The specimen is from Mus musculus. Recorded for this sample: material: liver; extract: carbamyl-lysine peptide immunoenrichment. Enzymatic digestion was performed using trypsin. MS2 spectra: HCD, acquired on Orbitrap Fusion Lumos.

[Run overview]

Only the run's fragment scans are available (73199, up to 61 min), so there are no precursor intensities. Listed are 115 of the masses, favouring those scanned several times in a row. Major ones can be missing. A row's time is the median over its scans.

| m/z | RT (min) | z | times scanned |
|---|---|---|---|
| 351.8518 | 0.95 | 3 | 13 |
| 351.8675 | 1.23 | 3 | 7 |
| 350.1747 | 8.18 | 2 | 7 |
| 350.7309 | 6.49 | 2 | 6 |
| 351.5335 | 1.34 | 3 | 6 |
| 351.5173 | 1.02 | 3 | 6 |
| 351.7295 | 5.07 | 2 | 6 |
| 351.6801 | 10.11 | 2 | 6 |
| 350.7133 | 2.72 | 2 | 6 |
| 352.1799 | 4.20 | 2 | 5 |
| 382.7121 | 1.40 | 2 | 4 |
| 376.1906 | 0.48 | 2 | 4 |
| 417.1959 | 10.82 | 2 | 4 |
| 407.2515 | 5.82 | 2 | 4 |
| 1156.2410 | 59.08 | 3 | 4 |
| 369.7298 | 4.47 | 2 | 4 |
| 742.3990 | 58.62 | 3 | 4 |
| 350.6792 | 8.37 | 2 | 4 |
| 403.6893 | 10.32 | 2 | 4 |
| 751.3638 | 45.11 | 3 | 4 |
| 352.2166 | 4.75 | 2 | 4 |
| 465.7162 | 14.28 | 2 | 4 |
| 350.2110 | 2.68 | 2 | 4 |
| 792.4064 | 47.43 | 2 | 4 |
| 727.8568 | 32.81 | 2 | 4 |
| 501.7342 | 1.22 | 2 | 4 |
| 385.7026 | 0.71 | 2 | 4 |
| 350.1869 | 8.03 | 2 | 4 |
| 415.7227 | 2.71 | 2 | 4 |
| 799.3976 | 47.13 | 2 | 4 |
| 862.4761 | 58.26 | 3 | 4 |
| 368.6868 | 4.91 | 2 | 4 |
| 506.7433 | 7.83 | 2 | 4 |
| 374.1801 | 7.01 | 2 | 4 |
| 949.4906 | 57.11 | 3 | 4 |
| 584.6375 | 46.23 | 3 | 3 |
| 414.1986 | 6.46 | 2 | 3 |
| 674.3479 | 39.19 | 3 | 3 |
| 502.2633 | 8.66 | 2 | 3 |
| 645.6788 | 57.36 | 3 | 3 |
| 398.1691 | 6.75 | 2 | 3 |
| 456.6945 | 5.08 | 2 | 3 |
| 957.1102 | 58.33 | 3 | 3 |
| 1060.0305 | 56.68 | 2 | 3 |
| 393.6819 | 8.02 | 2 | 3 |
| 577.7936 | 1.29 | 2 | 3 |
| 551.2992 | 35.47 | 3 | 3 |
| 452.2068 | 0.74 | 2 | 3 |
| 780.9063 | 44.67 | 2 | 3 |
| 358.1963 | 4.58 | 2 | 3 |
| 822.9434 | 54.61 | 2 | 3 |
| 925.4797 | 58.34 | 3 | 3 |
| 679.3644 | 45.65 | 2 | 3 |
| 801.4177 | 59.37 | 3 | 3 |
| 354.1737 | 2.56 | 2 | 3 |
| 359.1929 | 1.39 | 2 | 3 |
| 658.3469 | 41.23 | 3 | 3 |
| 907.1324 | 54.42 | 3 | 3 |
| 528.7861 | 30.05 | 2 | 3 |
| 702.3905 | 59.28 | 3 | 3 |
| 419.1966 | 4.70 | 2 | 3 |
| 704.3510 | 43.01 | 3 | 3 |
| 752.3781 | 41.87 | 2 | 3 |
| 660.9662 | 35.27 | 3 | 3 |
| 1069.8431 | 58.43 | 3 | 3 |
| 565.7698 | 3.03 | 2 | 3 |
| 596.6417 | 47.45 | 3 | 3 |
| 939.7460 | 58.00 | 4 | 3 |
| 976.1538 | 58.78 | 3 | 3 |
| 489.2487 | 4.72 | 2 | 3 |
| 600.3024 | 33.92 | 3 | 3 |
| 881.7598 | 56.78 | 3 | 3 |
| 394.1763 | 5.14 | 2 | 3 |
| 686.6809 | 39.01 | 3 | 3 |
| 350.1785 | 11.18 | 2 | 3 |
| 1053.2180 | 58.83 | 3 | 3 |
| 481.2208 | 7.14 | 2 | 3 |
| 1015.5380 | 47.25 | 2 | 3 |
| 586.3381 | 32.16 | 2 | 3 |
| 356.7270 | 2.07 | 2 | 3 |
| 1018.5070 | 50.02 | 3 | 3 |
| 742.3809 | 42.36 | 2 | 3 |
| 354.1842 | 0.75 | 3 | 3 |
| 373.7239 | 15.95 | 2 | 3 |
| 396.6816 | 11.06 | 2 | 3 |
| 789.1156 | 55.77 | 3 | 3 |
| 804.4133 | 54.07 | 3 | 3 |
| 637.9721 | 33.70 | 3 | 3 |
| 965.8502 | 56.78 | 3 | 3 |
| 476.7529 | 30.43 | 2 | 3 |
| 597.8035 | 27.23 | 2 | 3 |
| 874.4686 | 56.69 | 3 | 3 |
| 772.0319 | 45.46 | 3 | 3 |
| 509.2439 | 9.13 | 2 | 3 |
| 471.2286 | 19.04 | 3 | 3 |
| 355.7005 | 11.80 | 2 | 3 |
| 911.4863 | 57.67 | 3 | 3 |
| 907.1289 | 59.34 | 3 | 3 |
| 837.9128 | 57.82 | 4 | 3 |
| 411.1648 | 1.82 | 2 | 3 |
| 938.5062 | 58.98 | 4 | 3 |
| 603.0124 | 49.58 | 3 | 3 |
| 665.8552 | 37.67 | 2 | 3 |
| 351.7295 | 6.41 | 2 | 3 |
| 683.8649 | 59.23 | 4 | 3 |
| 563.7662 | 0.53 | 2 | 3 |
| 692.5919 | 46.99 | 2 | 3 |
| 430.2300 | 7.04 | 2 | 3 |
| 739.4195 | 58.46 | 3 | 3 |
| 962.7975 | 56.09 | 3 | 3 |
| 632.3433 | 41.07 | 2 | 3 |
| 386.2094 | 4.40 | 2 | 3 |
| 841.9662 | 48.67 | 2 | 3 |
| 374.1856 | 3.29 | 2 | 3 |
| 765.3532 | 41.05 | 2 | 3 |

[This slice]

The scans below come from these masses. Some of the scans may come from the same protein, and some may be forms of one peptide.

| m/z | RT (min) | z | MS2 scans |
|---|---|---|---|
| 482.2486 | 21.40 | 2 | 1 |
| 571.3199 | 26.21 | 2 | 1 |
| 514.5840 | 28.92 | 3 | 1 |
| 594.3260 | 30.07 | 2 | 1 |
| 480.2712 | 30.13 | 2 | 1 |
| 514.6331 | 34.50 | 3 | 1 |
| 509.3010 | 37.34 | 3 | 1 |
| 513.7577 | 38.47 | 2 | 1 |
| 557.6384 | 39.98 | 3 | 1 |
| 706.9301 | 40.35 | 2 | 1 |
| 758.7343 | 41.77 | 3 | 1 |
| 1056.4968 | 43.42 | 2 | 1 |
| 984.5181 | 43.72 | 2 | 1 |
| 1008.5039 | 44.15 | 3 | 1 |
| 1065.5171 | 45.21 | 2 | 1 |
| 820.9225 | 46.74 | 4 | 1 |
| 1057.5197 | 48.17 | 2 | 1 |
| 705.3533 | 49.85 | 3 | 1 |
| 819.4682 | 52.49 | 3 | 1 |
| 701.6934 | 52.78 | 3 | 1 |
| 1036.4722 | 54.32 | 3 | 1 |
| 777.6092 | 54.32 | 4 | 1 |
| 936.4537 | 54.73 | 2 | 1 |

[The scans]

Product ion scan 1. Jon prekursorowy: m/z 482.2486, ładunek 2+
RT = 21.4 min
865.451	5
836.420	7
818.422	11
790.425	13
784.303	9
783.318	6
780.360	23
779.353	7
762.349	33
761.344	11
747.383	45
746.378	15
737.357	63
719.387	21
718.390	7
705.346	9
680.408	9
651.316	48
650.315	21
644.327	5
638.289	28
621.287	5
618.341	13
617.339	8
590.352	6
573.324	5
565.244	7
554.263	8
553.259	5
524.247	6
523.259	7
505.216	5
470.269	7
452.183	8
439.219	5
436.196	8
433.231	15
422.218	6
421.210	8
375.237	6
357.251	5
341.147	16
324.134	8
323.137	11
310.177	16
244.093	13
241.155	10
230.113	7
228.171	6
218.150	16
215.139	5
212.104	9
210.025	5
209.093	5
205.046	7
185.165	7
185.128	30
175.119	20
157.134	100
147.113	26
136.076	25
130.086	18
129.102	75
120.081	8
Candidate: no reliable match

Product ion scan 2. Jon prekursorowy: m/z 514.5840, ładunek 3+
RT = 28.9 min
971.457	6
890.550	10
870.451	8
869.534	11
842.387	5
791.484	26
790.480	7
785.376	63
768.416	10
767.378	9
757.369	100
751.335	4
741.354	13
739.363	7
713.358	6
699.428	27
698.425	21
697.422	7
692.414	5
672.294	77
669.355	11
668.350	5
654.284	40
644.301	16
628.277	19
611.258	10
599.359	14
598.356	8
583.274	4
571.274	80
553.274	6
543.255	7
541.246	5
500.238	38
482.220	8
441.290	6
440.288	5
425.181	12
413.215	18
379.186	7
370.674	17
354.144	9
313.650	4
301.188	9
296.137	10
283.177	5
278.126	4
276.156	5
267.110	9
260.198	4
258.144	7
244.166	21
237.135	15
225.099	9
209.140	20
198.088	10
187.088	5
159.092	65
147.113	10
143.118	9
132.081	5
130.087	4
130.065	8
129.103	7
Candidate: (+42.01)-ADRDATLWASHEK
P(correct): 0.99
From: Serine hydroxymethyltransferase, cytosolic (Shmt1, P50431)
Peaks accounted for:
129.103 → y1-H2O
130.087 → y1-NH3
147.113 → y1
159.092 → immonium W
225.099 → internal SH
258.144 → y2-H2O
267.110 → internal HE
276.156 → y2
278.126 → internal ASH-H2O
296.137 → internal ASH
354.144 → internal SHE
370.674 → y6-NH3²⁺
379.186 → y6²⁺
413.215 → y3
425.181 → internal ASHE
500.238 → y4
553.274 → y5-H2O
571.274 → y5
644.301 → a6
654.284 → b6-H2O
672.294 → b6
739.363 → y6-H2O
757.369 → y6
767.378 → b7-H2O
785.376 → b7
870.451 → y7
971.457 → b8

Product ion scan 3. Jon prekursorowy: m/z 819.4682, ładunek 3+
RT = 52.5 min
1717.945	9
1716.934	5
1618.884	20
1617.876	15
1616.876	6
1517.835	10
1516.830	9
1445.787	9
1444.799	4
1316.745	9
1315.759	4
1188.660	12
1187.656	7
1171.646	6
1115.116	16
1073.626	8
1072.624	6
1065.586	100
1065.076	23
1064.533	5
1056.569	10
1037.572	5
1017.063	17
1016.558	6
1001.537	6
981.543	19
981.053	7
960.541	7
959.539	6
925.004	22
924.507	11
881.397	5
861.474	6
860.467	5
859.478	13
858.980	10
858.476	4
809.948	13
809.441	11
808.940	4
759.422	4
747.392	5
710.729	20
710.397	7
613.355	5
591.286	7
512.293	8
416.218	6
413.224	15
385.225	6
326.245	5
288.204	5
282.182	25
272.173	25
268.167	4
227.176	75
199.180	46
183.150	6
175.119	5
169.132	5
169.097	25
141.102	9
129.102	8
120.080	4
Candidate: ILVPALMVTAEKDIVLRPEMSK at M+3
P(correct): 0.99
From: Bifunctional epoxide hydrolase 2 (Ephx2, P34914)
Peaks accounted for:
129.102 → y1-H2O
199.180 → a2
227.176 → b2
268.167 → internal VPA
282.182 → internal PAL
326.245 → b3
413.224 → internal PALM
512.293 → internal PALMV
591.286 → y5
747.392 → y6
808.940 → y14²⁺
809.441 → y14²⁺ M+1
809.948 → y14²⁺ M+2
858.476 → y15²⁺
858.980 → y15²⁺ M+1
859.478 → y15²⁺ M+2
860.467 → y7
861.474 → y7 M+1
959.539 → y8
960.541 → y8 M+1
1072.624 → y9
1073.626 → y9 M+1
1187.656 → y10
1188.660 → y10 M+1
1315.759 → y11
1444.799 → y12
1616.876 → y14
1617.876 → y14 M+1
1618.884 → y14 M+2

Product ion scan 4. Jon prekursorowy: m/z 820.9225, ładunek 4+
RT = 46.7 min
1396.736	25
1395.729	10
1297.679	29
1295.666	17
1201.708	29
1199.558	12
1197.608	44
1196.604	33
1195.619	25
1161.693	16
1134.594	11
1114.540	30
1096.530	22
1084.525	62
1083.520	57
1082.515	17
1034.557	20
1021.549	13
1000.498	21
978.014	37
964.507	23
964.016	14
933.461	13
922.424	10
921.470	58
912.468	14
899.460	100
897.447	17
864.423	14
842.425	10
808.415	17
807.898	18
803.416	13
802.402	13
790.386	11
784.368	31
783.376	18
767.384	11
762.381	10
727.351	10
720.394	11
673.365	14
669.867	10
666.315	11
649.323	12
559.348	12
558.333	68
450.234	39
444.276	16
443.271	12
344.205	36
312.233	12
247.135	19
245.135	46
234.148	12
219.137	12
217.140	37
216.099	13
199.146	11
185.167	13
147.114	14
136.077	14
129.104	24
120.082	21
Candidate: ASDETGFIAVHK(+57.02)ATEIGGILVNTPEDPNLSK
P(correct): 0.25
Lower-ranked matches: (+57.02)-ASDETGFIAVHKATEIGGILVNTPEDPNLSK, 0.10
Same sequence; the site is what is uncertain.
From: Bifunctional epoxide hydrolase 2 (Ephx2, P34914), if the peptide is right
Fragments explained for the leading candidate:
120.082 → immonium F
129.104 → y1-H2O
147.114 → y1
234.148 → y2
443.271 → y4-H2O
450.234 → y8²⁺
558.333 → y5
666.315 → internal PEDPNL
673.365 → y6
720.394 → y13²⁺
784.368 → y7-H2O
802.402 → y7
807.898 → b15²⁺
864.423 → b16²⁺
899.460 → y8
912.468 → b18-H2O²⁺
921.470 → b18²⁺
978.014 → b19²⁺
1000.498 → y9
1034.557 → b20²⁺
1096.530 → y10-H2O
1114.540 → y10
1195.619 → y11-H2O
1196.604 → y11-NH3
1197.608 → y11-NH3 M+1
1295.666 → b25-H2O²⁺

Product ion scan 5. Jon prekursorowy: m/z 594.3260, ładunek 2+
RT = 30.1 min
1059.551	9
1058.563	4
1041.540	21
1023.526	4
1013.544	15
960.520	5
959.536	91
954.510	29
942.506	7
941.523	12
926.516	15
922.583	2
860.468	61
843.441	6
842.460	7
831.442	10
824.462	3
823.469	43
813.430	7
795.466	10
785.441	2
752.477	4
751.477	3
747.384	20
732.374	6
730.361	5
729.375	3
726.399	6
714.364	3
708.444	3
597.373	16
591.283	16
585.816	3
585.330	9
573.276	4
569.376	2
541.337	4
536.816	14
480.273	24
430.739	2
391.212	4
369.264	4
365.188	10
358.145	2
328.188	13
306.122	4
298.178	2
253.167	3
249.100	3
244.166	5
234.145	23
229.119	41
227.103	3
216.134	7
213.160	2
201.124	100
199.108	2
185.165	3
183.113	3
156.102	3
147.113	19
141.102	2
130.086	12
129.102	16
Candidate: DIVLRPEMSK
P(correct): 0.99
From: Bifunctional epoxide hydrolase 2 (Ephx2, P34914)
Peaks accounted for:
129.102 → y1-H2O
130.086 → y1-NH3
147.113 → y1
185.165 → internal IV-CO
199.108 → internal PE-CO
201.124 → a2
213.160 → internal IV
216.134 → y2-H2O
227.103 → internal PE
229.119 → b2
234.145 → y2
328.188 → b3
358.145 → internal PEM
365.188 → y3
369.264 → internal VLR
430.739 → y7²⁺
480.273 → y8²⁺
536.816 → y9²⁺
569.376 → a5
573.276 → y5-H2O
585.816 → precursor-NH3²⁺
591.283 → y5
597.373 → b5
729.375 → y6-H2O
730.361 → y6-NH3
747.384 → y6
823.469 → b7
842.460 → y7-H2O
843.441 → y7-NH3
860.468 → y7
926.516 → a8
941.523 → y8-H2O
942.506 → y8-NH3
954.510 → b8
959.536 → y8
1013.544 → a9
1023.526 → b9-H2O
1041.540 → b9

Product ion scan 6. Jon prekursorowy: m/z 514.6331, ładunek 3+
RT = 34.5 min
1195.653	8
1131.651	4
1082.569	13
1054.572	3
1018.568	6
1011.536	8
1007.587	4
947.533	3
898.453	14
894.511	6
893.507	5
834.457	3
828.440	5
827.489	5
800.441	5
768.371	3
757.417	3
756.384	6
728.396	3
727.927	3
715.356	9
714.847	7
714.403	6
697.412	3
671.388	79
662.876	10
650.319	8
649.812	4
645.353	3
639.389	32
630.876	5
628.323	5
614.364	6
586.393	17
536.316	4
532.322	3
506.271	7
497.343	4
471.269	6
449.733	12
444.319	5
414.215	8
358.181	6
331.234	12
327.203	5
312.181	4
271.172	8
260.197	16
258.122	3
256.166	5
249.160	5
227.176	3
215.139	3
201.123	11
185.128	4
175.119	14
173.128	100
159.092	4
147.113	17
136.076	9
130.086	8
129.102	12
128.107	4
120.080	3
Candidate: SINRPM(+15.99)LQAAIALK
P(correct): 0.99
From: Bifunctional epoxide hydrolase 2 (Ephx2, P34914)
Peaks accounted for:
129.102 → y1-H2O
130.086 → y1-NH3
147.113 → y1
173.128 → a2
185.128 → internal AI
201.123 → b2
256.166 → internal AAI
260.197 → y2
327.203 → internal AAIA
331.234 → y3
358.181 → b6²⁺
444.319 → y4
471.269 → b4
536.316 → y10²⁺
586.393 → y6
614.364 → y11²⁺
639.389 → y12-CH4SO²⁺
662.876 → y12-NH3²⁺
671.388 → y12²⁺
715.356 → b6
727.927 → y13²⁺
800.441 → a7
828.440 → b7

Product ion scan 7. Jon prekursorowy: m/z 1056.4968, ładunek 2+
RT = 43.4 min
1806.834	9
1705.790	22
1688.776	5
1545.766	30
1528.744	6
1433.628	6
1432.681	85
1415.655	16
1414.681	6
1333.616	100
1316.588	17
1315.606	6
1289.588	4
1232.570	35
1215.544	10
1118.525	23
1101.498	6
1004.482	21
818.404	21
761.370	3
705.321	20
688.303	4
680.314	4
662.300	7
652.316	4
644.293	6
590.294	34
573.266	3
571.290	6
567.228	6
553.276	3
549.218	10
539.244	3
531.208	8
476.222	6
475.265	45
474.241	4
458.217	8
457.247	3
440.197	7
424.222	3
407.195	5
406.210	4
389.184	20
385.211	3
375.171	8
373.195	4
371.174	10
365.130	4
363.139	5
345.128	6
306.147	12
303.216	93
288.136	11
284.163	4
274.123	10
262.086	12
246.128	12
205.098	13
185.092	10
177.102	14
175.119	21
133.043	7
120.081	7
Candidate: GFTTC(+57.02)IVTNNWLDDGDKR
P(correct): 0.99
From: Bifunctional epoxide hydrolase 2 (Ephx2, P34914)
Peaks accounted for:
120.081 → immonium F
133.043 → immonium C(cam)
175.119 → y1
177.102 → a2
205.098 → b2
246.128 → internal C(+57.02)I-CO
262.086 → internal TC(+57.02)
274.123 → internal C(+57.02)I
288.136 → b3-H2O
303.216 → y2
306.147 → b3
373.195 → internal C(+57.02)IV
375.171 → internal TC(+57.02)I
389.184 → b4-H2O
407.195 → b4
457.247 → y4-H2O
474.241 → internal TC(+57.02)IV
475.265 → y4
476.222 → internal TTC(+57.02)I
549.218 → b5-H2O
567.228 → b5
573.266 → y5-NH3
590.294 → y5
652.316 → a6
662.300 → b6-H2O
680.314 → b6
688.303 → y6-NH3
705.321 → y6
761.370 → b7-H2O
818.404 → y7
1004.482 → y8
1101.498 → y9-NH3
1118.525 → y9
1215.544 → y10-NH3
1232.570 → y10
1315.606 → y11-H2O
1316.588 → y11-NH3
1333.616 → y11
1414.681 → y12-H2O
1415.655 → y12-NH3
1432.681 → y12
1528.744 → y13-NH3
1545.766 → y13
1688.776 → y14-NH3
1705.790 → y14
1806.834 → y15

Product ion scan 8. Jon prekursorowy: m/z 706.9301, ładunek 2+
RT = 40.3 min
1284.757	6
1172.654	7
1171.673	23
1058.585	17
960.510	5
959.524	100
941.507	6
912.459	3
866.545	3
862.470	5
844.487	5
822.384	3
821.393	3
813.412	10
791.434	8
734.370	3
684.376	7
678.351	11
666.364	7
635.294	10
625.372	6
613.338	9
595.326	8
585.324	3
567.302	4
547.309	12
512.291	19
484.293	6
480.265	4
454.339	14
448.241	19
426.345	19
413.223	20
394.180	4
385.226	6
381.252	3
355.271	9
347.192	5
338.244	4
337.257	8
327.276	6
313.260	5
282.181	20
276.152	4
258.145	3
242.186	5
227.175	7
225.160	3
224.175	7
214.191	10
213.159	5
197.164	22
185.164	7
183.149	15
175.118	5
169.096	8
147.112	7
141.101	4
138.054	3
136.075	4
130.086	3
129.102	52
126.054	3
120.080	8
Candidate: KILVPALMVTAEK
P(correct): 0.99
From: Bifunctional epoxide hydrolase 2 (Ephx2, P34914)
Peaks accounted for:
129.102 → y1-H2O
130.086 → y1-NH3
141.101 → internal PA-CO
147.112 → y1
169.096 → internal PA
185.164 → internal LV-CO
213.159 → internal LV
214.191 → a2
224.175 → b2-H2O
225.160 → b2-NH3
227.175 → internal IL
242.186 → b2
258.145 → y2-H2O
276.152 → y2
282.181 → internal PAL
327.276 → a3
337.257 → b3-H2O
338.244 → b3-NH3
347.192 → y3
355.271 → b3
381.252 → internal LVPA
413.223 → internal PALM
426.345 → a4
448.241 → y4
454.339 → b4
480.265 → y9²⁺
512.291 → internal PALMV
547.309 → y5
613.338 → internal PALMVT
678.351 → y6
791.434 → y7
862.470 → y8
941.507 → y9-H2O
959.524 → y9
1058.585 → y10
1171.673 → y11
1284.757 → y12

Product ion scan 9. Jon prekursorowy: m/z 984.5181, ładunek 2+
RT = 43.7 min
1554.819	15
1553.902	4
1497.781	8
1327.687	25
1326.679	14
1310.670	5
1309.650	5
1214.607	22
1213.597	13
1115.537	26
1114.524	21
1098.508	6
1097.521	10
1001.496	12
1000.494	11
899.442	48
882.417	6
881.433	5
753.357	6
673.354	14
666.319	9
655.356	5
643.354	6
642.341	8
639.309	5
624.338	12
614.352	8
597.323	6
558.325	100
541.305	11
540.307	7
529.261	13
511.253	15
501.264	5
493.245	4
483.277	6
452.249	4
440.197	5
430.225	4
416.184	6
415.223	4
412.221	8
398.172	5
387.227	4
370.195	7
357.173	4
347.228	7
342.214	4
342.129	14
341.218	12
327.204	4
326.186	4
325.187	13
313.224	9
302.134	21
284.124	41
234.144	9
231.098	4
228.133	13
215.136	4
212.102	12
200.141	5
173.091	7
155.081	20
Candidate: ATEIGGILVNTPEDPNLSK
P(correct): 0.99
From: Bifunctional epoxide hydrolase 2 (Ephx2, P34914)
Peaks accounted for:
155.081 → b2-H2O
173.091 → b2
212.102 → internal PN
228.133 → internal NL
231.098 → internal TE
234.144 → y2
284.124 → b3-H2O
302.134 → b3
325.187 → internal PNL
327.204 → internal LVN
341.218 → internal IGGI
342.129 → internal PED
347.228 → y3
357.173 → internal EIGG
412.221 → internal VNTP
415.223 → b4
501.264 → a6
511.253 → b6-H2O
529.261 → b6
540.307 → y5-H2O
541.305 → y5-NH3
558.325 → y5
614.352 → a7
624.338 → b7-H2O
642.341 → b7
673.354 → y6
881.433 → y8-H2O
882.417 → y8-NH3
899.442 → y8
1000.494 → y9
1001.496 → y9 M+1
1097.521 → y10-NH3
1114.524 → y10
1115.537 → y10 M+1
1213.597 → y11
1309.650 → y12-NH3
1326.679 → y12

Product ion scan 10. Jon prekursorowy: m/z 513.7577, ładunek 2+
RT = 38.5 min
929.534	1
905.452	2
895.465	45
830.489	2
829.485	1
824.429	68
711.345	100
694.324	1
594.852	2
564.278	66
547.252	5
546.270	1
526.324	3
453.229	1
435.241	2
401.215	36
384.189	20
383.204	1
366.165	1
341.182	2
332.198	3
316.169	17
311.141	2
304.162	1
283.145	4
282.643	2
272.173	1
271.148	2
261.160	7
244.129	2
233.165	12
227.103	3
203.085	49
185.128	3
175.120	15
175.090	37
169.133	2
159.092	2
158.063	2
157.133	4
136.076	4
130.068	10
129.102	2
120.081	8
Candidate: MALFYPER
P(correct): 0.99
From: Bifunctional epoxide hydrolase 2 (Ephx2, P34914)
Peaks accounted for:
120.081 → immonium F
136.076 → immonium Y
157.133 → internal AL-CO
175.090 → a2
175.120 → y1
185.128 → internal AL
203.085 → b2
227.103 → internal PE
233.165 → internal LF-CO
261.160 → internal LF
282.643 → y4²⁺
283.145 → internal FY-CO
304.162 → y2
311.141 → internal FY
316.169 → b3
332.198 → internal ALF
383.204 → y3-H2O
384.189 → y3-NH3
401.215 → y3
546.270 → y4-H2O
547.252 → y4-NH3
564.278 → y4
694.324 → y5-NH3
711.345 → y5
824.429 → y6
895.465 → y7

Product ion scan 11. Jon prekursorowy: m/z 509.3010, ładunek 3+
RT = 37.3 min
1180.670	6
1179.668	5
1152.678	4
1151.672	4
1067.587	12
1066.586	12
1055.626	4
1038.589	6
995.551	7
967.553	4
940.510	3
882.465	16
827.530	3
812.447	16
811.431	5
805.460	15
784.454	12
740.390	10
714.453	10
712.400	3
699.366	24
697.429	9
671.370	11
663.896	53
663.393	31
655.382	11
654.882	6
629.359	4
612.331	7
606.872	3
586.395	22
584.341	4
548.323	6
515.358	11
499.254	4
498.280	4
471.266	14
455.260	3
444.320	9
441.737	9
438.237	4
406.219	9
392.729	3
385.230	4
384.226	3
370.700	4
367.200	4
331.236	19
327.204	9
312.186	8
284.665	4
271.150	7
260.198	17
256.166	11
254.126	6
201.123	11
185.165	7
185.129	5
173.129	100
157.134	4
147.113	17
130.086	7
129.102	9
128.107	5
Compared with scan 6, the neutral mass is about 16.00 Da lighter. Recurring here: that scan's b2, b4, y1, y2, y3, y4 and y6. Moved by the same mass, divided by the ion's charge: that scan's b6 to 699.366, b7 to 812.447, y12²⁺ to 663.393.
Candidate: SINRPMLQAAIALK
P(correct): 0.99
From: Bifunctional epoxide hydrolase 2 (Ephx2, P34914)
Peaks accounted for:
129.102 → y1-H2O
130.086 → y1-NH3
147.113 → y1
157.134 → internal AI-CO
173.129 → a2
185.129 → internal AI
201.123 → b2
256.166 → internal AAI
260.198 → y2
284.665 → b5²⁺
327.204 → internal AAIA
331.236 → y3
384.226 → internal LQAA
444.320 → y4
471.266 → b4
515.358 → y5
586.395 → y6
654.882 → y12-NH3²⁺
663.393 → y12²⁺
671.370 → a6
697.429 → y7-NH3
699.366 → b6
714.453 → y7
784.454 → a7
812.447 → b7
827.530 → y8
940.510 → b8
1055.626 → y10

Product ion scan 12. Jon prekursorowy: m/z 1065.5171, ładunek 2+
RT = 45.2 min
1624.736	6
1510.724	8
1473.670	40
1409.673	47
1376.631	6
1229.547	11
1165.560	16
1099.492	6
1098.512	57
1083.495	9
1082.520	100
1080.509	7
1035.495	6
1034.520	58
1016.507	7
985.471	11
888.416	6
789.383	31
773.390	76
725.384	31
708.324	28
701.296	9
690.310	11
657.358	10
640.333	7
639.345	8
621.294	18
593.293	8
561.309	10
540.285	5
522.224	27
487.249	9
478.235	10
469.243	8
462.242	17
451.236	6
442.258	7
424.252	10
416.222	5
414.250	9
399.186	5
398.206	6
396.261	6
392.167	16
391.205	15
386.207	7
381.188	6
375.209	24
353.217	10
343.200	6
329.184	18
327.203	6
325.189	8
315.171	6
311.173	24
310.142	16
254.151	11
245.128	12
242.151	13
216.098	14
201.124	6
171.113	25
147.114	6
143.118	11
Candidate: AVASLNTPFM(+15.99)PPDPDVSPMK
P(correct): 0.98
From: Bifunctional epoxide hydrolase 2 (Ephx2, P34914)
Peaks accounted for:
143.118 → a2
147.114 → y1
171.113 → b2
201.124 → internal SL
216.098 → internal NT
242.151 → b3
245.128 → internal PF
310.142 → internal PPD
311.173 → b4-H2O
329.184 → b4
375.209 → y3
386.207 → internal ASLN
392.167 → internal PFM(+15.99)
399.186 → internal PDVS
424.252 → b5-H2O
462.242 → y4
522.224 → internal PPDPD
561.309 → y5
621.294 → internal PPDPDV
639.345 → b7-H2O
640.333 → b7-NH3
657.358 → b7
701.296 → internal PFM(+15.99)PPD
773.390 → y7
888.416 → y8
985.471 → y9
1082.520 → y10
1165.560 → y11-CH4SO
1229.547 → y11
1376.631 → y12
1473.670 → y13
1510.724 → y14-CH4SO

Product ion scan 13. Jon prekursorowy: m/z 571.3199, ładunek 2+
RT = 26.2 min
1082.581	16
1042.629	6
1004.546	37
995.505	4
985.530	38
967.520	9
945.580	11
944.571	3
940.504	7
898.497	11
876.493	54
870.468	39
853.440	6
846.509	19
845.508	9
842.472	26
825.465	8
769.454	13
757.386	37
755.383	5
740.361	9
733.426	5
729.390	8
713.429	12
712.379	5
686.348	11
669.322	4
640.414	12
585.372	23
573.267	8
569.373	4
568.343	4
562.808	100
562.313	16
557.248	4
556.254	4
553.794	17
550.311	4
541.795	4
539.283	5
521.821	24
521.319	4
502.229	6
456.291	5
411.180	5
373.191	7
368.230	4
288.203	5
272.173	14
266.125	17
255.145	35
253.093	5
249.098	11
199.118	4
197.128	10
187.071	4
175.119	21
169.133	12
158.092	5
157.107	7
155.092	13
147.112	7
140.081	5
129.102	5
Candidate: RSEEALALPR
P(correct): 0.99
From: Bifunctional epoxide hydrolase 2 (Ephx2, P34914)
Peaks accounted for:
157.107 → y1-H2O
158.092 → y1-NH3
175.119 → y1
255.145 → y2-NH3
272.173 → y2
368.230 → y3-NH3
456.291 → y4
502.229 → b4
562.313 → precursor-H2O²⁺
562.808 → precursor-NH3²⁺
569.373 → y5
573.267 → b5
640.414 → y6
669.322 → b6-NH3
686.348 → b6
729.390 → a7
740.361 → b7-NH3
757.386 → b7
769.454 → y7
842.472 → a8
853.440 → b8-NH3
870.468 → b8
898.497 → y8
967.520 → b9
985.530 → y9

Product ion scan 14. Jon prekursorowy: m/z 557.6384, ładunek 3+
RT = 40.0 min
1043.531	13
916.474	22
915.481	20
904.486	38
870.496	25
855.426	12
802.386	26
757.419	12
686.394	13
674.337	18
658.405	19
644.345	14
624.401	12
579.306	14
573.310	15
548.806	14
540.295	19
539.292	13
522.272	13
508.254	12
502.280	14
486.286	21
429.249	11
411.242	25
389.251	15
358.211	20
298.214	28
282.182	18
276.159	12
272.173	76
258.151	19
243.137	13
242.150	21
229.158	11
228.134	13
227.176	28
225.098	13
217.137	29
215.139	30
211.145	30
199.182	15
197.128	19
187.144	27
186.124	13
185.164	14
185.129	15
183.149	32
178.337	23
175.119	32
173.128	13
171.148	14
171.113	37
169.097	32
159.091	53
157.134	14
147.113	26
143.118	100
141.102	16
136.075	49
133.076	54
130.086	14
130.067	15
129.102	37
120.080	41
Candidate: GIELTLQIQSHMATK at M+1
P(correct): 0.85
From: Serine hydroxymethyltransferase, cytosolic (Shmt1, P50431)
Peaks accounted for:
129.102 → y1-H2O
130.086 → y1-NH3
143.118 → a2
147.113 → y1
171.113 → b2
522.272 → y9²⁺
674.337 → y6
802.386 → y7
915.481 → y8
1043.531 → y9

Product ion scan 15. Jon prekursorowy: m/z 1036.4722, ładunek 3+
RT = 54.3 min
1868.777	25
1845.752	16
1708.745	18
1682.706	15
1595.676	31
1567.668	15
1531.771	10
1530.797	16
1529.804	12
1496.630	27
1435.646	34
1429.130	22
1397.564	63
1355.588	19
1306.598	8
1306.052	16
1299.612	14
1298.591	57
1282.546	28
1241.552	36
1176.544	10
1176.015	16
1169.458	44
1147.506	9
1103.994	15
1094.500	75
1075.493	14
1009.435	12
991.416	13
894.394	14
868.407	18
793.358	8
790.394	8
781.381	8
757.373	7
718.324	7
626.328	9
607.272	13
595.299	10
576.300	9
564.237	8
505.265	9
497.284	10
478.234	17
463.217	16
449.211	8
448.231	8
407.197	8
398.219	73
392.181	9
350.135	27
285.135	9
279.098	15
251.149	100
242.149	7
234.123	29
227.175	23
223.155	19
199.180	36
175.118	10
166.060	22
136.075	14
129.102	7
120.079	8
Candidate: LHFVEMGSGPALC(+57.02)LC(+57.02)HGFPESWFSWR
P(correct): 0.99
From: Bifunctional epoxide hydrolase 2 (Ephx2, P34914)
Peaks accounted for:
120.079 → immonium F
175.118 → y1
223.155 → a2
251.149 → b2
285.135 → internal HF
398.219 → b3
448.231 → y3
497.284 → b4
595.299 → y4
626.328 → b5
718.324 → y11²⁺
757.373 → b6
781.381 → y5
868.407 → y6
1075.493 → y17²⁺
1094.500 → y8
1103.994 → y18²⁺
1147.506 → y19²⁺
1176.015 → y20²⁺
1241.552 → y9
1298.591 → y10
1306.052 → y22²⁺
1355.588 → y23²⁺
1429.130 → y24²⁺
1435.646 → y11
1595.676 → y12
1708.745 → y13
1868.777 → y14
Probable co-eluting peptide: LIYDAVDIC(+57.02)DTWEAMEK, 2+, precursor 1036.47. Ions: b2 227.175, y3 407.197, y4 478.234, b4 505.265, b5 576.300, y5 607.272, b7 790.394, y7 894.394, y9 1169.458, y11 1397.564, y12 1496.630, y13 1567.668, y15 1845.752

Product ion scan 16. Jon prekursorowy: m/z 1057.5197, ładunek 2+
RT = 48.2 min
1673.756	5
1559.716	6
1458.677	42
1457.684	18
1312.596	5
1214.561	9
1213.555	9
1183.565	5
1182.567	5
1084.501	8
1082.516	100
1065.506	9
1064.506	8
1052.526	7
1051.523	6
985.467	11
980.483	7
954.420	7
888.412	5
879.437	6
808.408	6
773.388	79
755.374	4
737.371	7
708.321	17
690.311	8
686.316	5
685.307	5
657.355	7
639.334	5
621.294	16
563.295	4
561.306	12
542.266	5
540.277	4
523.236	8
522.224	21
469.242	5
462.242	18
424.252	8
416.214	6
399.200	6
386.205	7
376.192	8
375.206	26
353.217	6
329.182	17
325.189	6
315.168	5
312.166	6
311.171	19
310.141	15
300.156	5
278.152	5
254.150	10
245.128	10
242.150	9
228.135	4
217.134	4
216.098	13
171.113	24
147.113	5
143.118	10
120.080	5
Against scan 12, the neutral mass is about 15.99 Da lighter. Recurring here: scan 12's y1, y3, y4, y5, y7, y8, y9 and y10. Shifted by that mass: that scan's y11 to 1213.555, y13 to 1457.684.
Candidate: AVASLNTPFMPPDPDVSPMK
P(correct): 0.99
From: Bifunctional epoxide hydrolase 2 (Ephx2, P34914)
Peaks accounted for:
120.080 → immonium F
143.118 → a2
147.113 → y1
171.113 → b2
216.098 → internal NT
217.134 → internal PF-CO
228.135 → internal LN
242.150 → b3
245.128 → internal PF
278.152 → y2
310.141 → internal PPD
311.171 → b4-H2O
315.168 → internal SLN
329.182 → b4
375.206 → y3
386.205 → internal ASLN
416.214 → internal SLNT
424.252 → b5-H2O
462.242 → y4
561.306 → y5
657.355 → b7
755.374 → y7-H2O
773.388 → y7
888.412 → y8
985.467 → y9
1064.506 → y10-H2O
1065.506 → y10-NH3
1082.516 → y10
1213.555 → y11
1214.561 → y11 M+1
1457.684 → y13

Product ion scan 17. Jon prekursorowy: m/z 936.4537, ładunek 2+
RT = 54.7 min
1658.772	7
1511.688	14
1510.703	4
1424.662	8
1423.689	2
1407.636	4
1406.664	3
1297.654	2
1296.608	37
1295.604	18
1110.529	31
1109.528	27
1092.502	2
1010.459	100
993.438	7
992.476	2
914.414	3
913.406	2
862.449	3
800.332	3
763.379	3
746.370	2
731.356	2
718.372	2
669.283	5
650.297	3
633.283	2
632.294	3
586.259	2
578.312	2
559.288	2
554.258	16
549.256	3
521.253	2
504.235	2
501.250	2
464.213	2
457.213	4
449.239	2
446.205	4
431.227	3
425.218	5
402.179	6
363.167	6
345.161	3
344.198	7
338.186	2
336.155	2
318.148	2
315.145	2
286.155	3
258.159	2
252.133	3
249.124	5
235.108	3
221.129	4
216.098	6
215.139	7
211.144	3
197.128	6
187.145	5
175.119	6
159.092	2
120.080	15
Candidate: ITFSQWVPLMDESYR
P(correct): 0.99
From: Bifunctional epoxide hydrolase 2 (Ephx2, P34914)
Peaks accounted for:
120.080 → immonium F
159.092 → immonium W
175.119 → y1
187.145 → a2
197.128 → b2-H2O
211.144 → internal PL
215.139 → b2
216.098 → internal SQ
221.129 → internal TF-CO
235.108 → internal FS
249.124 → internal TF
258.159 → internal WV-CO
286.155 → internal WV
315.145 → internal QW
336.155 → internal TFS
338.186 → y2
344.198 → b3-H2O
363.167 → internal FSQ
402.179 → internal SQW
425.218 → y3
431.227 → b4-H2O
449.239 → b4
457.213 → y7²⁺
464.213 → internal TFSQ
501.250 → internal SQWV
554.258 → y4
559.288 → b5-H2O
586.259 → internal PLMDE
669.283 → y5
763.379 → b6
800.332 → y6
862.449 → b7
913.406 → y7
993.438 → y8-NH3
1010.459 → y8
1092.502 → y9-NH3
1109.528 → y9
1110.529 → y9 M+1
1295.604 → y10
1406.664 → y11-NH3
1423.689 → y11
1510.703 → y12

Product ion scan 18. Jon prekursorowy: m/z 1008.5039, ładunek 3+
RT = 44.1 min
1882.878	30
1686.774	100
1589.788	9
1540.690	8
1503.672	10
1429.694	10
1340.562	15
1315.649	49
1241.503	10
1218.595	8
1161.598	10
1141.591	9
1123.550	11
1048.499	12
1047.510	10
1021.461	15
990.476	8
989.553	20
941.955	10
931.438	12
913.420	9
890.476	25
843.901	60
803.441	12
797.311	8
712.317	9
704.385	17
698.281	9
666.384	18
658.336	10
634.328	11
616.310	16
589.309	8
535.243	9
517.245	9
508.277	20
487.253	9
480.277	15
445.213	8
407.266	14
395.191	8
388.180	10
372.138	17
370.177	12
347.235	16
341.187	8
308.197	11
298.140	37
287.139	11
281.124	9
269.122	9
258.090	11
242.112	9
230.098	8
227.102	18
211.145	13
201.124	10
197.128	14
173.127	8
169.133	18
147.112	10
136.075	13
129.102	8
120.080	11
Candidate: VTGTQFPEAPLPVPC(+57.02)NPNDVSHGYVTVK
P(correct): 0.99
From: Bifunctional epoxide hydrolase 2 (Ephx2, P34914)
Peaks accounted for:
120.080 → immonium F
129.102 → y1-H2O
136.075 → immonium Y
147.112 → y1
169.133 → internal PV-CO
173.127 → a2
197.128 → internal PV
201.124 → b2
211.145 → internal PL
227.102 → internal PE
230.098 → internal PC(+57.02)-CO
258.090 → internal PC(+57.02)
298.140 → internal PEA
308.197 → internal PLP
341.187 → b4-H2O
347.235 → y3
388.180 → internal TGTQ
395.191 → internal PEAP
407.266 → internal PLPV
487.253 → b5
508.277 → internal PEAPL
616.310 → b6-H2O
634.328 → b6
658.336 → y12²⁺
666.384 → y6
803.441 → y7
843.901 → y15²⁺
890.476 → y8
931.438 → b9
941.955 → y17²⁺
989.553 → y9
1141.591 → b11
1218.595 → y11
1315.649 → y12
1429.694 → y13
1686.774 → y15
1882.878 → y17

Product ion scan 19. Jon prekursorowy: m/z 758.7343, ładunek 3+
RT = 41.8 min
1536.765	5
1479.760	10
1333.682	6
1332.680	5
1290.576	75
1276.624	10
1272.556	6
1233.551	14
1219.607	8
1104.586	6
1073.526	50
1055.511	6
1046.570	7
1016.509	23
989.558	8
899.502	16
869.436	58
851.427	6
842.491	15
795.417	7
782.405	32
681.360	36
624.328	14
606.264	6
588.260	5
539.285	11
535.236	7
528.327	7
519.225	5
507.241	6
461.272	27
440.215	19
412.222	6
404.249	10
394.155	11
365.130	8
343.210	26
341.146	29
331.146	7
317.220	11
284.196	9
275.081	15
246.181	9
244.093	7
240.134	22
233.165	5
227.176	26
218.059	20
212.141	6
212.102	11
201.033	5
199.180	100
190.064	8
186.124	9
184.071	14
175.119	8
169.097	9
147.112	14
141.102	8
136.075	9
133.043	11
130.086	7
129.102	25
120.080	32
Candidate: AKPNEVVFLDDFGSNLK(+57.02)PAR
P(correct): 0.25
Lower-ranked matches: AK(+57.02)PNEVVFLDDFGSNLKPAR, 0.10
Same sequence; the site is what is uncertain.
From: Bifunctional epoxide hydrolase 2 (Ephx2, P34914), if the peptide is right
Fragments explained for the leading candidate:
120.080 → immonium F
175.119 → y1
343.210 → y3
528.327 → y4
842.491 → y7
899.502 → y8
1046.570 → y9
1276.624 → y11
1536.765 → y13

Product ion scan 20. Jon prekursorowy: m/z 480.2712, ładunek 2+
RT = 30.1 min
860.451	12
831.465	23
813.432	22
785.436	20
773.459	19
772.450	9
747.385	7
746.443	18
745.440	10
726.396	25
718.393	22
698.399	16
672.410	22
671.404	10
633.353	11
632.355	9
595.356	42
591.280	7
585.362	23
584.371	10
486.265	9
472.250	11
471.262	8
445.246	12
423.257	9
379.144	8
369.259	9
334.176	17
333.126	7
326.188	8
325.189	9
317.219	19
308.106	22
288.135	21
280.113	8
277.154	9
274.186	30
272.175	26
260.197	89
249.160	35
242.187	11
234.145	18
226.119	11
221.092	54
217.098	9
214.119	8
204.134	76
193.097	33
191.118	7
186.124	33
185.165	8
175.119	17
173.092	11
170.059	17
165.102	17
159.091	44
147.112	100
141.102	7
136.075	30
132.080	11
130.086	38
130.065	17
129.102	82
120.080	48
Against scan 5, this peptide measures about 228.11 Da lighter. The peaks in common include that scan's y1, y2, y5 and y6. Moved by the same mass: that scan's b5 to 369.259 (b3 here), b7 to 595.356 (b5 here), b8 to 726.396 (b6 here), b9 to 813.432 (b7 here).
Candidate: VLRPEMSK
P(correct): 0.99
From: Bifunctional epoxide hydrolase 2 (Ephx2, P34914)
Peaks accounted for:
129.102 → y1-H2O
130.086 → y1-NH3
147.112 → y1
185.165 → a2
234.145 → y2
369.259 → b3
471.262 → precursor-H2O²⁺
591.280 → y5
595.356 → b5
698.399 → a6
726.396 → b6
747.385 → y6
785.436 → a7
813.432 → b7

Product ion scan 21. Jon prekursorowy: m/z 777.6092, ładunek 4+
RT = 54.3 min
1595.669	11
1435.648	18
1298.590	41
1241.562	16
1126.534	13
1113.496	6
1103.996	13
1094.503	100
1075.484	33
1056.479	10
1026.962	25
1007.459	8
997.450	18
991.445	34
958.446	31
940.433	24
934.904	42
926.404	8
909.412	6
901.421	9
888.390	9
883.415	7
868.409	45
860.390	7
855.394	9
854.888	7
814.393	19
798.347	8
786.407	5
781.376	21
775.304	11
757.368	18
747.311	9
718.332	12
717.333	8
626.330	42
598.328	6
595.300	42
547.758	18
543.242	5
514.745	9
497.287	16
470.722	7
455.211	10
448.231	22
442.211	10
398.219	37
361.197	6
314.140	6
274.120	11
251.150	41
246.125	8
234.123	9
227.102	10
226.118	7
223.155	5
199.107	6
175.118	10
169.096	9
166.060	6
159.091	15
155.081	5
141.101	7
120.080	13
Same neutral mass as scan 15, in a different charge state and at about the same time. The peaks in common include scan 15's y8, y9, y10, y11, y11²⁺, y12, y17²⁺ and y18²⁺.
Candidate: LHFVEMGSGPALC(+57.02)LC(+57.02)HGFPESWFSWR
P(correct): 0.99
From: Bifunctional epoxide hydrolase 2 (Ephx2, P34914)
Peaks accounted for:
120.080 → immonium F
141.101 → internal PA-CO
155.081 → internal GP
159.091 → immonium W
169.096 → internal PA
175.118 → y1
199.107 → internal PE-CO
223.155 → a2
226.118 → internal GPA
227.102 → internal PE
246.125 → internal LC(+57.02)-CO
251.150 → b2
274.120 → internal LC(+57.02)
361.197 → y2
398.219 → b3
442.211 → b8-H2O²⁺
448.231 → y3
470.722 → b9-H2O²⁺
497.287 → b4
547.758 → y8²⁺
595.300 → y4
626.330 → b5
717.333 → y17³⁺
718.332 → y11²⁺
757.368 → b6
781.376 → y5
798.347 → y12²⁺
814.393 → b7
854.888 → y13²⁺
855.394 → y13²⁺ M+1
868.409 → y6
883.415 → b8-H2O
901.421 → b8
934.904 → y14²⁺
940.433 → b9-H2O
958.446 → b9
991.445 → y15²⁺
997.450 → y7
1007.459 → b18²⁺
1026.962 → y16²⁺
1075.484 → y17²⁺
1094.503 → y8
1103.996 → y18²⁺
1126.534 → b11
1241.562 → y9
1298.590 → y10
1435.648 → y11
1595.669 → y12

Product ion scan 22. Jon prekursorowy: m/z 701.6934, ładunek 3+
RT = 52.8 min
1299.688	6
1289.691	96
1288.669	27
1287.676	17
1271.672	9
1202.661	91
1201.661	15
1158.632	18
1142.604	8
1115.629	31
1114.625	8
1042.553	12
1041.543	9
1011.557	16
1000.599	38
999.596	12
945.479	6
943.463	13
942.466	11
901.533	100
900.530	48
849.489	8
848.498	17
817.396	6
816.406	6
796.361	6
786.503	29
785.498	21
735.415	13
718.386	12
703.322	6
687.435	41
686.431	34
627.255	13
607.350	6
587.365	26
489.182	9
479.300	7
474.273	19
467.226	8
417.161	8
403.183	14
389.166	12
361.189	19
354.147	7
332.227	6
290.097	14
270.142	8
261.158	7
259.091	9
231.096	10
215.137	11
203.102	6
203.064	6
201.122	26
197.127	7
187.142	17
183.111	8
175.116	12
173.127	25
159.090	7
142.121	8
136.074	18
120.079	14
Candidate: ITTEEEIEFYIQQFK(+57.02)K
P(correct): 0.65
Lower-ranked matches: ITTEEEIEFYIQQFKK(+57.02), 0.10
Same sequence; the site is what is uncertain.
From: Bifunctional epoxide hydrolase 2 (Ephx2, P34914), if the peptide is right
Fragments explained for the leading candidate:
120.079 → immonium F
136.074 → immonium Y
187.142 → a2
197.127 → b2-H2O
215.137 → b2
332.227 → y2
479.300 → y3
607.350 → y4
703.322 → b6
718.386 → y5-NH3
735.415 → y5
816.406 → b7
848.498 → y6
1011.557 → y7
1158.632 → y8
1287.676 → y9
1288.669 → y9 M+1

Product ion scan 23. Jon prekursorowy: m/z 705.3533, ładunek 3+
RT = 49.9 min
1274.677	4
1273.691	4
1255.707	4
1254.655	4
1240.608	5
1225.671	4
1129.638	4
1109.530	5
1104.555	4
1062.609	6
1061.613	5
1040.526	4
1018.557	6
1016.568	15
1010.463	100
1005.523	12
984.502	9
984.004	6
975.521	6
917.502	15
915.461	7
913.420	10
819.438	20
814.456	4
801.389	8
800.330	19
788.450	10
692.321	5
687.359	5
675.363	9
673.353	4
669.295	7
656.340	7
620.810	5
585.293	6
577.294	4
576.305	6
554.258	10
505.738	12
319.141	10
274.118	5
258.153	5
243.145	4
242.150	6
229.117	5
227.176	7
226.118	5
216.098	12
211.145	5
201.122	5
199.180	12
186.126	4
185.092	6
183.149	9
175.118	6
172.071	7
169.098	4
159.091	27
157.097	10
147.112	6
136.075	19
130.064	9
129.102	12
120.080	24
Relative to scan 17, this peptide measures about 242.15 Da heavier. The peaks in common include that scan's y1, y4, y5, y6, y7, y8 and y9. Moved by the same mass: that scan's b6 to 1005.523 (b8 here).
Candidate: GK(+57.02)ITFSQWVPLMDESYR
P(correct): 0.65
Lower-ranked matches: (+57.02)-GKITFSQWVPLMDESYR, 0.05
Same sequence; the site is what is uncertain.
From: Bifunctional epoxide hydrolase 2 (Ephx2, P34914), if the peptide is right
Fragments explained for the leading candidate:
120.080 → immonium F
136.075 → immonium Y
159.091 → immonium W
175.118 → y1
183.149 → internal PL-CO
211.145 → internal PL
216.098 → internal SQ
226.118 → b2-NH3
243.145 → b2
505.738 → y8²⁺
554.258 → y4
669.295 → y5
800.330 → y6
819.438 → b7
913.420 → y7
1005.523 → b8
1010.463 → y8
1109.530 → y9

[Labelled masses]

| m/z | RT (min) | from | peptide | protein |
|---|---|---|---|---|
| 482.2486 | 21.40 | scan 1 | not assigned | - |
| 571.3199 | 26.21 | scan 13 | RSEEALALPR | Ephx2 |
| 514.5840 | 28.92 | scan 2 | (+42.01)-ADRDATLWASHEK | Shmt1 |
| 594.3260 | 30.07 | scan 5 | DIVLRPEMSK | Ephx2 |
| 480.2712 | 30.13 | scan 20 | VLRPEMSK | Ephx2 |
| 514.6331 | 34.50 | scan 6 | SINRPM(+15.99)LQAAIALK | Ephx2 |
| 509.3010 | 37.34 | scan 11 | SINRPMLQAAIALK | Ephx2 |
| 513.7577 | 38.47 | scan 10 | MALFYPER | Ephx2 |
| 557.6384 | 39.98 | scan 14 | GIELTLQIQSHMATK at M+1 | Shmt1 |
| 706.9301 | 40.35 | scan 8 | KILVPALMVTAEK | Ephx2 |
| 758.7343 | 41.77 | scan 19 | AKPNEVVFLDDFGSNLK(+57.02)PAR (only a guess) | Ephx2, if the peptide is right |
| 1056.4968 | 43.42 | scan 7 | GFTTC(+57.02)IVTNNWLDDGDKR | Ephx2 |
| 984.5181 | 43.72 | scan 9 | ATEIGGILVNTPEDPNLSK | Ephx2 |
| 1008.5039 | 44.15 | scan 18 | VTGTQFPEAPLPVPC(+57.02)NPNDVSHGYVTVK | Ephx2 |
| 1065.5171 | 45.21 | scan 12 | AVASLNTPFM(+15.99)PPDPDVSPMK | Ephx2 |
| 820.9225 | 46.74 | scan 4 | ASDETGFIAVHK(+57.02)ATEIGGILVNTPEDPNLSK (only a guess) | Ephx2, if the peptide is right |
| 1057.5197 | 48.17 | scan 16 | AVASLNTPFMPPDPDVSPMK | Ephx2 |
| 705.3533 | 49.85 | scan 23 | GK(+57.02)ITFSQWVPLMDESYR (uncertain) | Ephx2, if the peptide is right |
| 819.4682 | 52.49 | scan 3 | ILVPALMVTAEKDIVLRPEMSK at M+3 | Ephx2 |
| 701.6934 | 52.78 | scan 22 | ITTEEEIEFYIQQFK(+57.02)K (uncertain) | Ephx2, if the peptide is right |
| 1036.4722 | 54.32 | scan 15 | LHFVEMGSGPALC(+57.02)LC(+57.02)HGFPESWFSWR | Ephx2 |
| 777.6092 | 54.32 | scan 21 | LHFVEMGSGPALC(+57.02)LC(+57.02)HGFPESWFSWR | Ephx2 |
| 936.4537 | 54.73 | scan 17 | ITFSQWVPLMDESYR | Ephx2 |

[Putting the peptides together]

- Scans 2 and 14: 2 peptides of Serine hydroxymethyltransferase, cytosolic (Shmt1, P50431). These scans cover residues 2-14 and 422-436 of its 478 residues.
- Scans 3, 5, 6, 7, 8, 9, 10, 11, 12, 13, 15, 16, 17, 18, 20 and 21: 13 peptides of Bifunctional epoxide hydrolase 2 (Ephx2, P34914). These scans cover residues 25-34, 58-72, 100-113, 116-133, 216-243, 248-273, 342-349, 352-371, 421-439 and 482-504 of its 554 residues. Scans 4, 19, 22 and 23 may belong here too.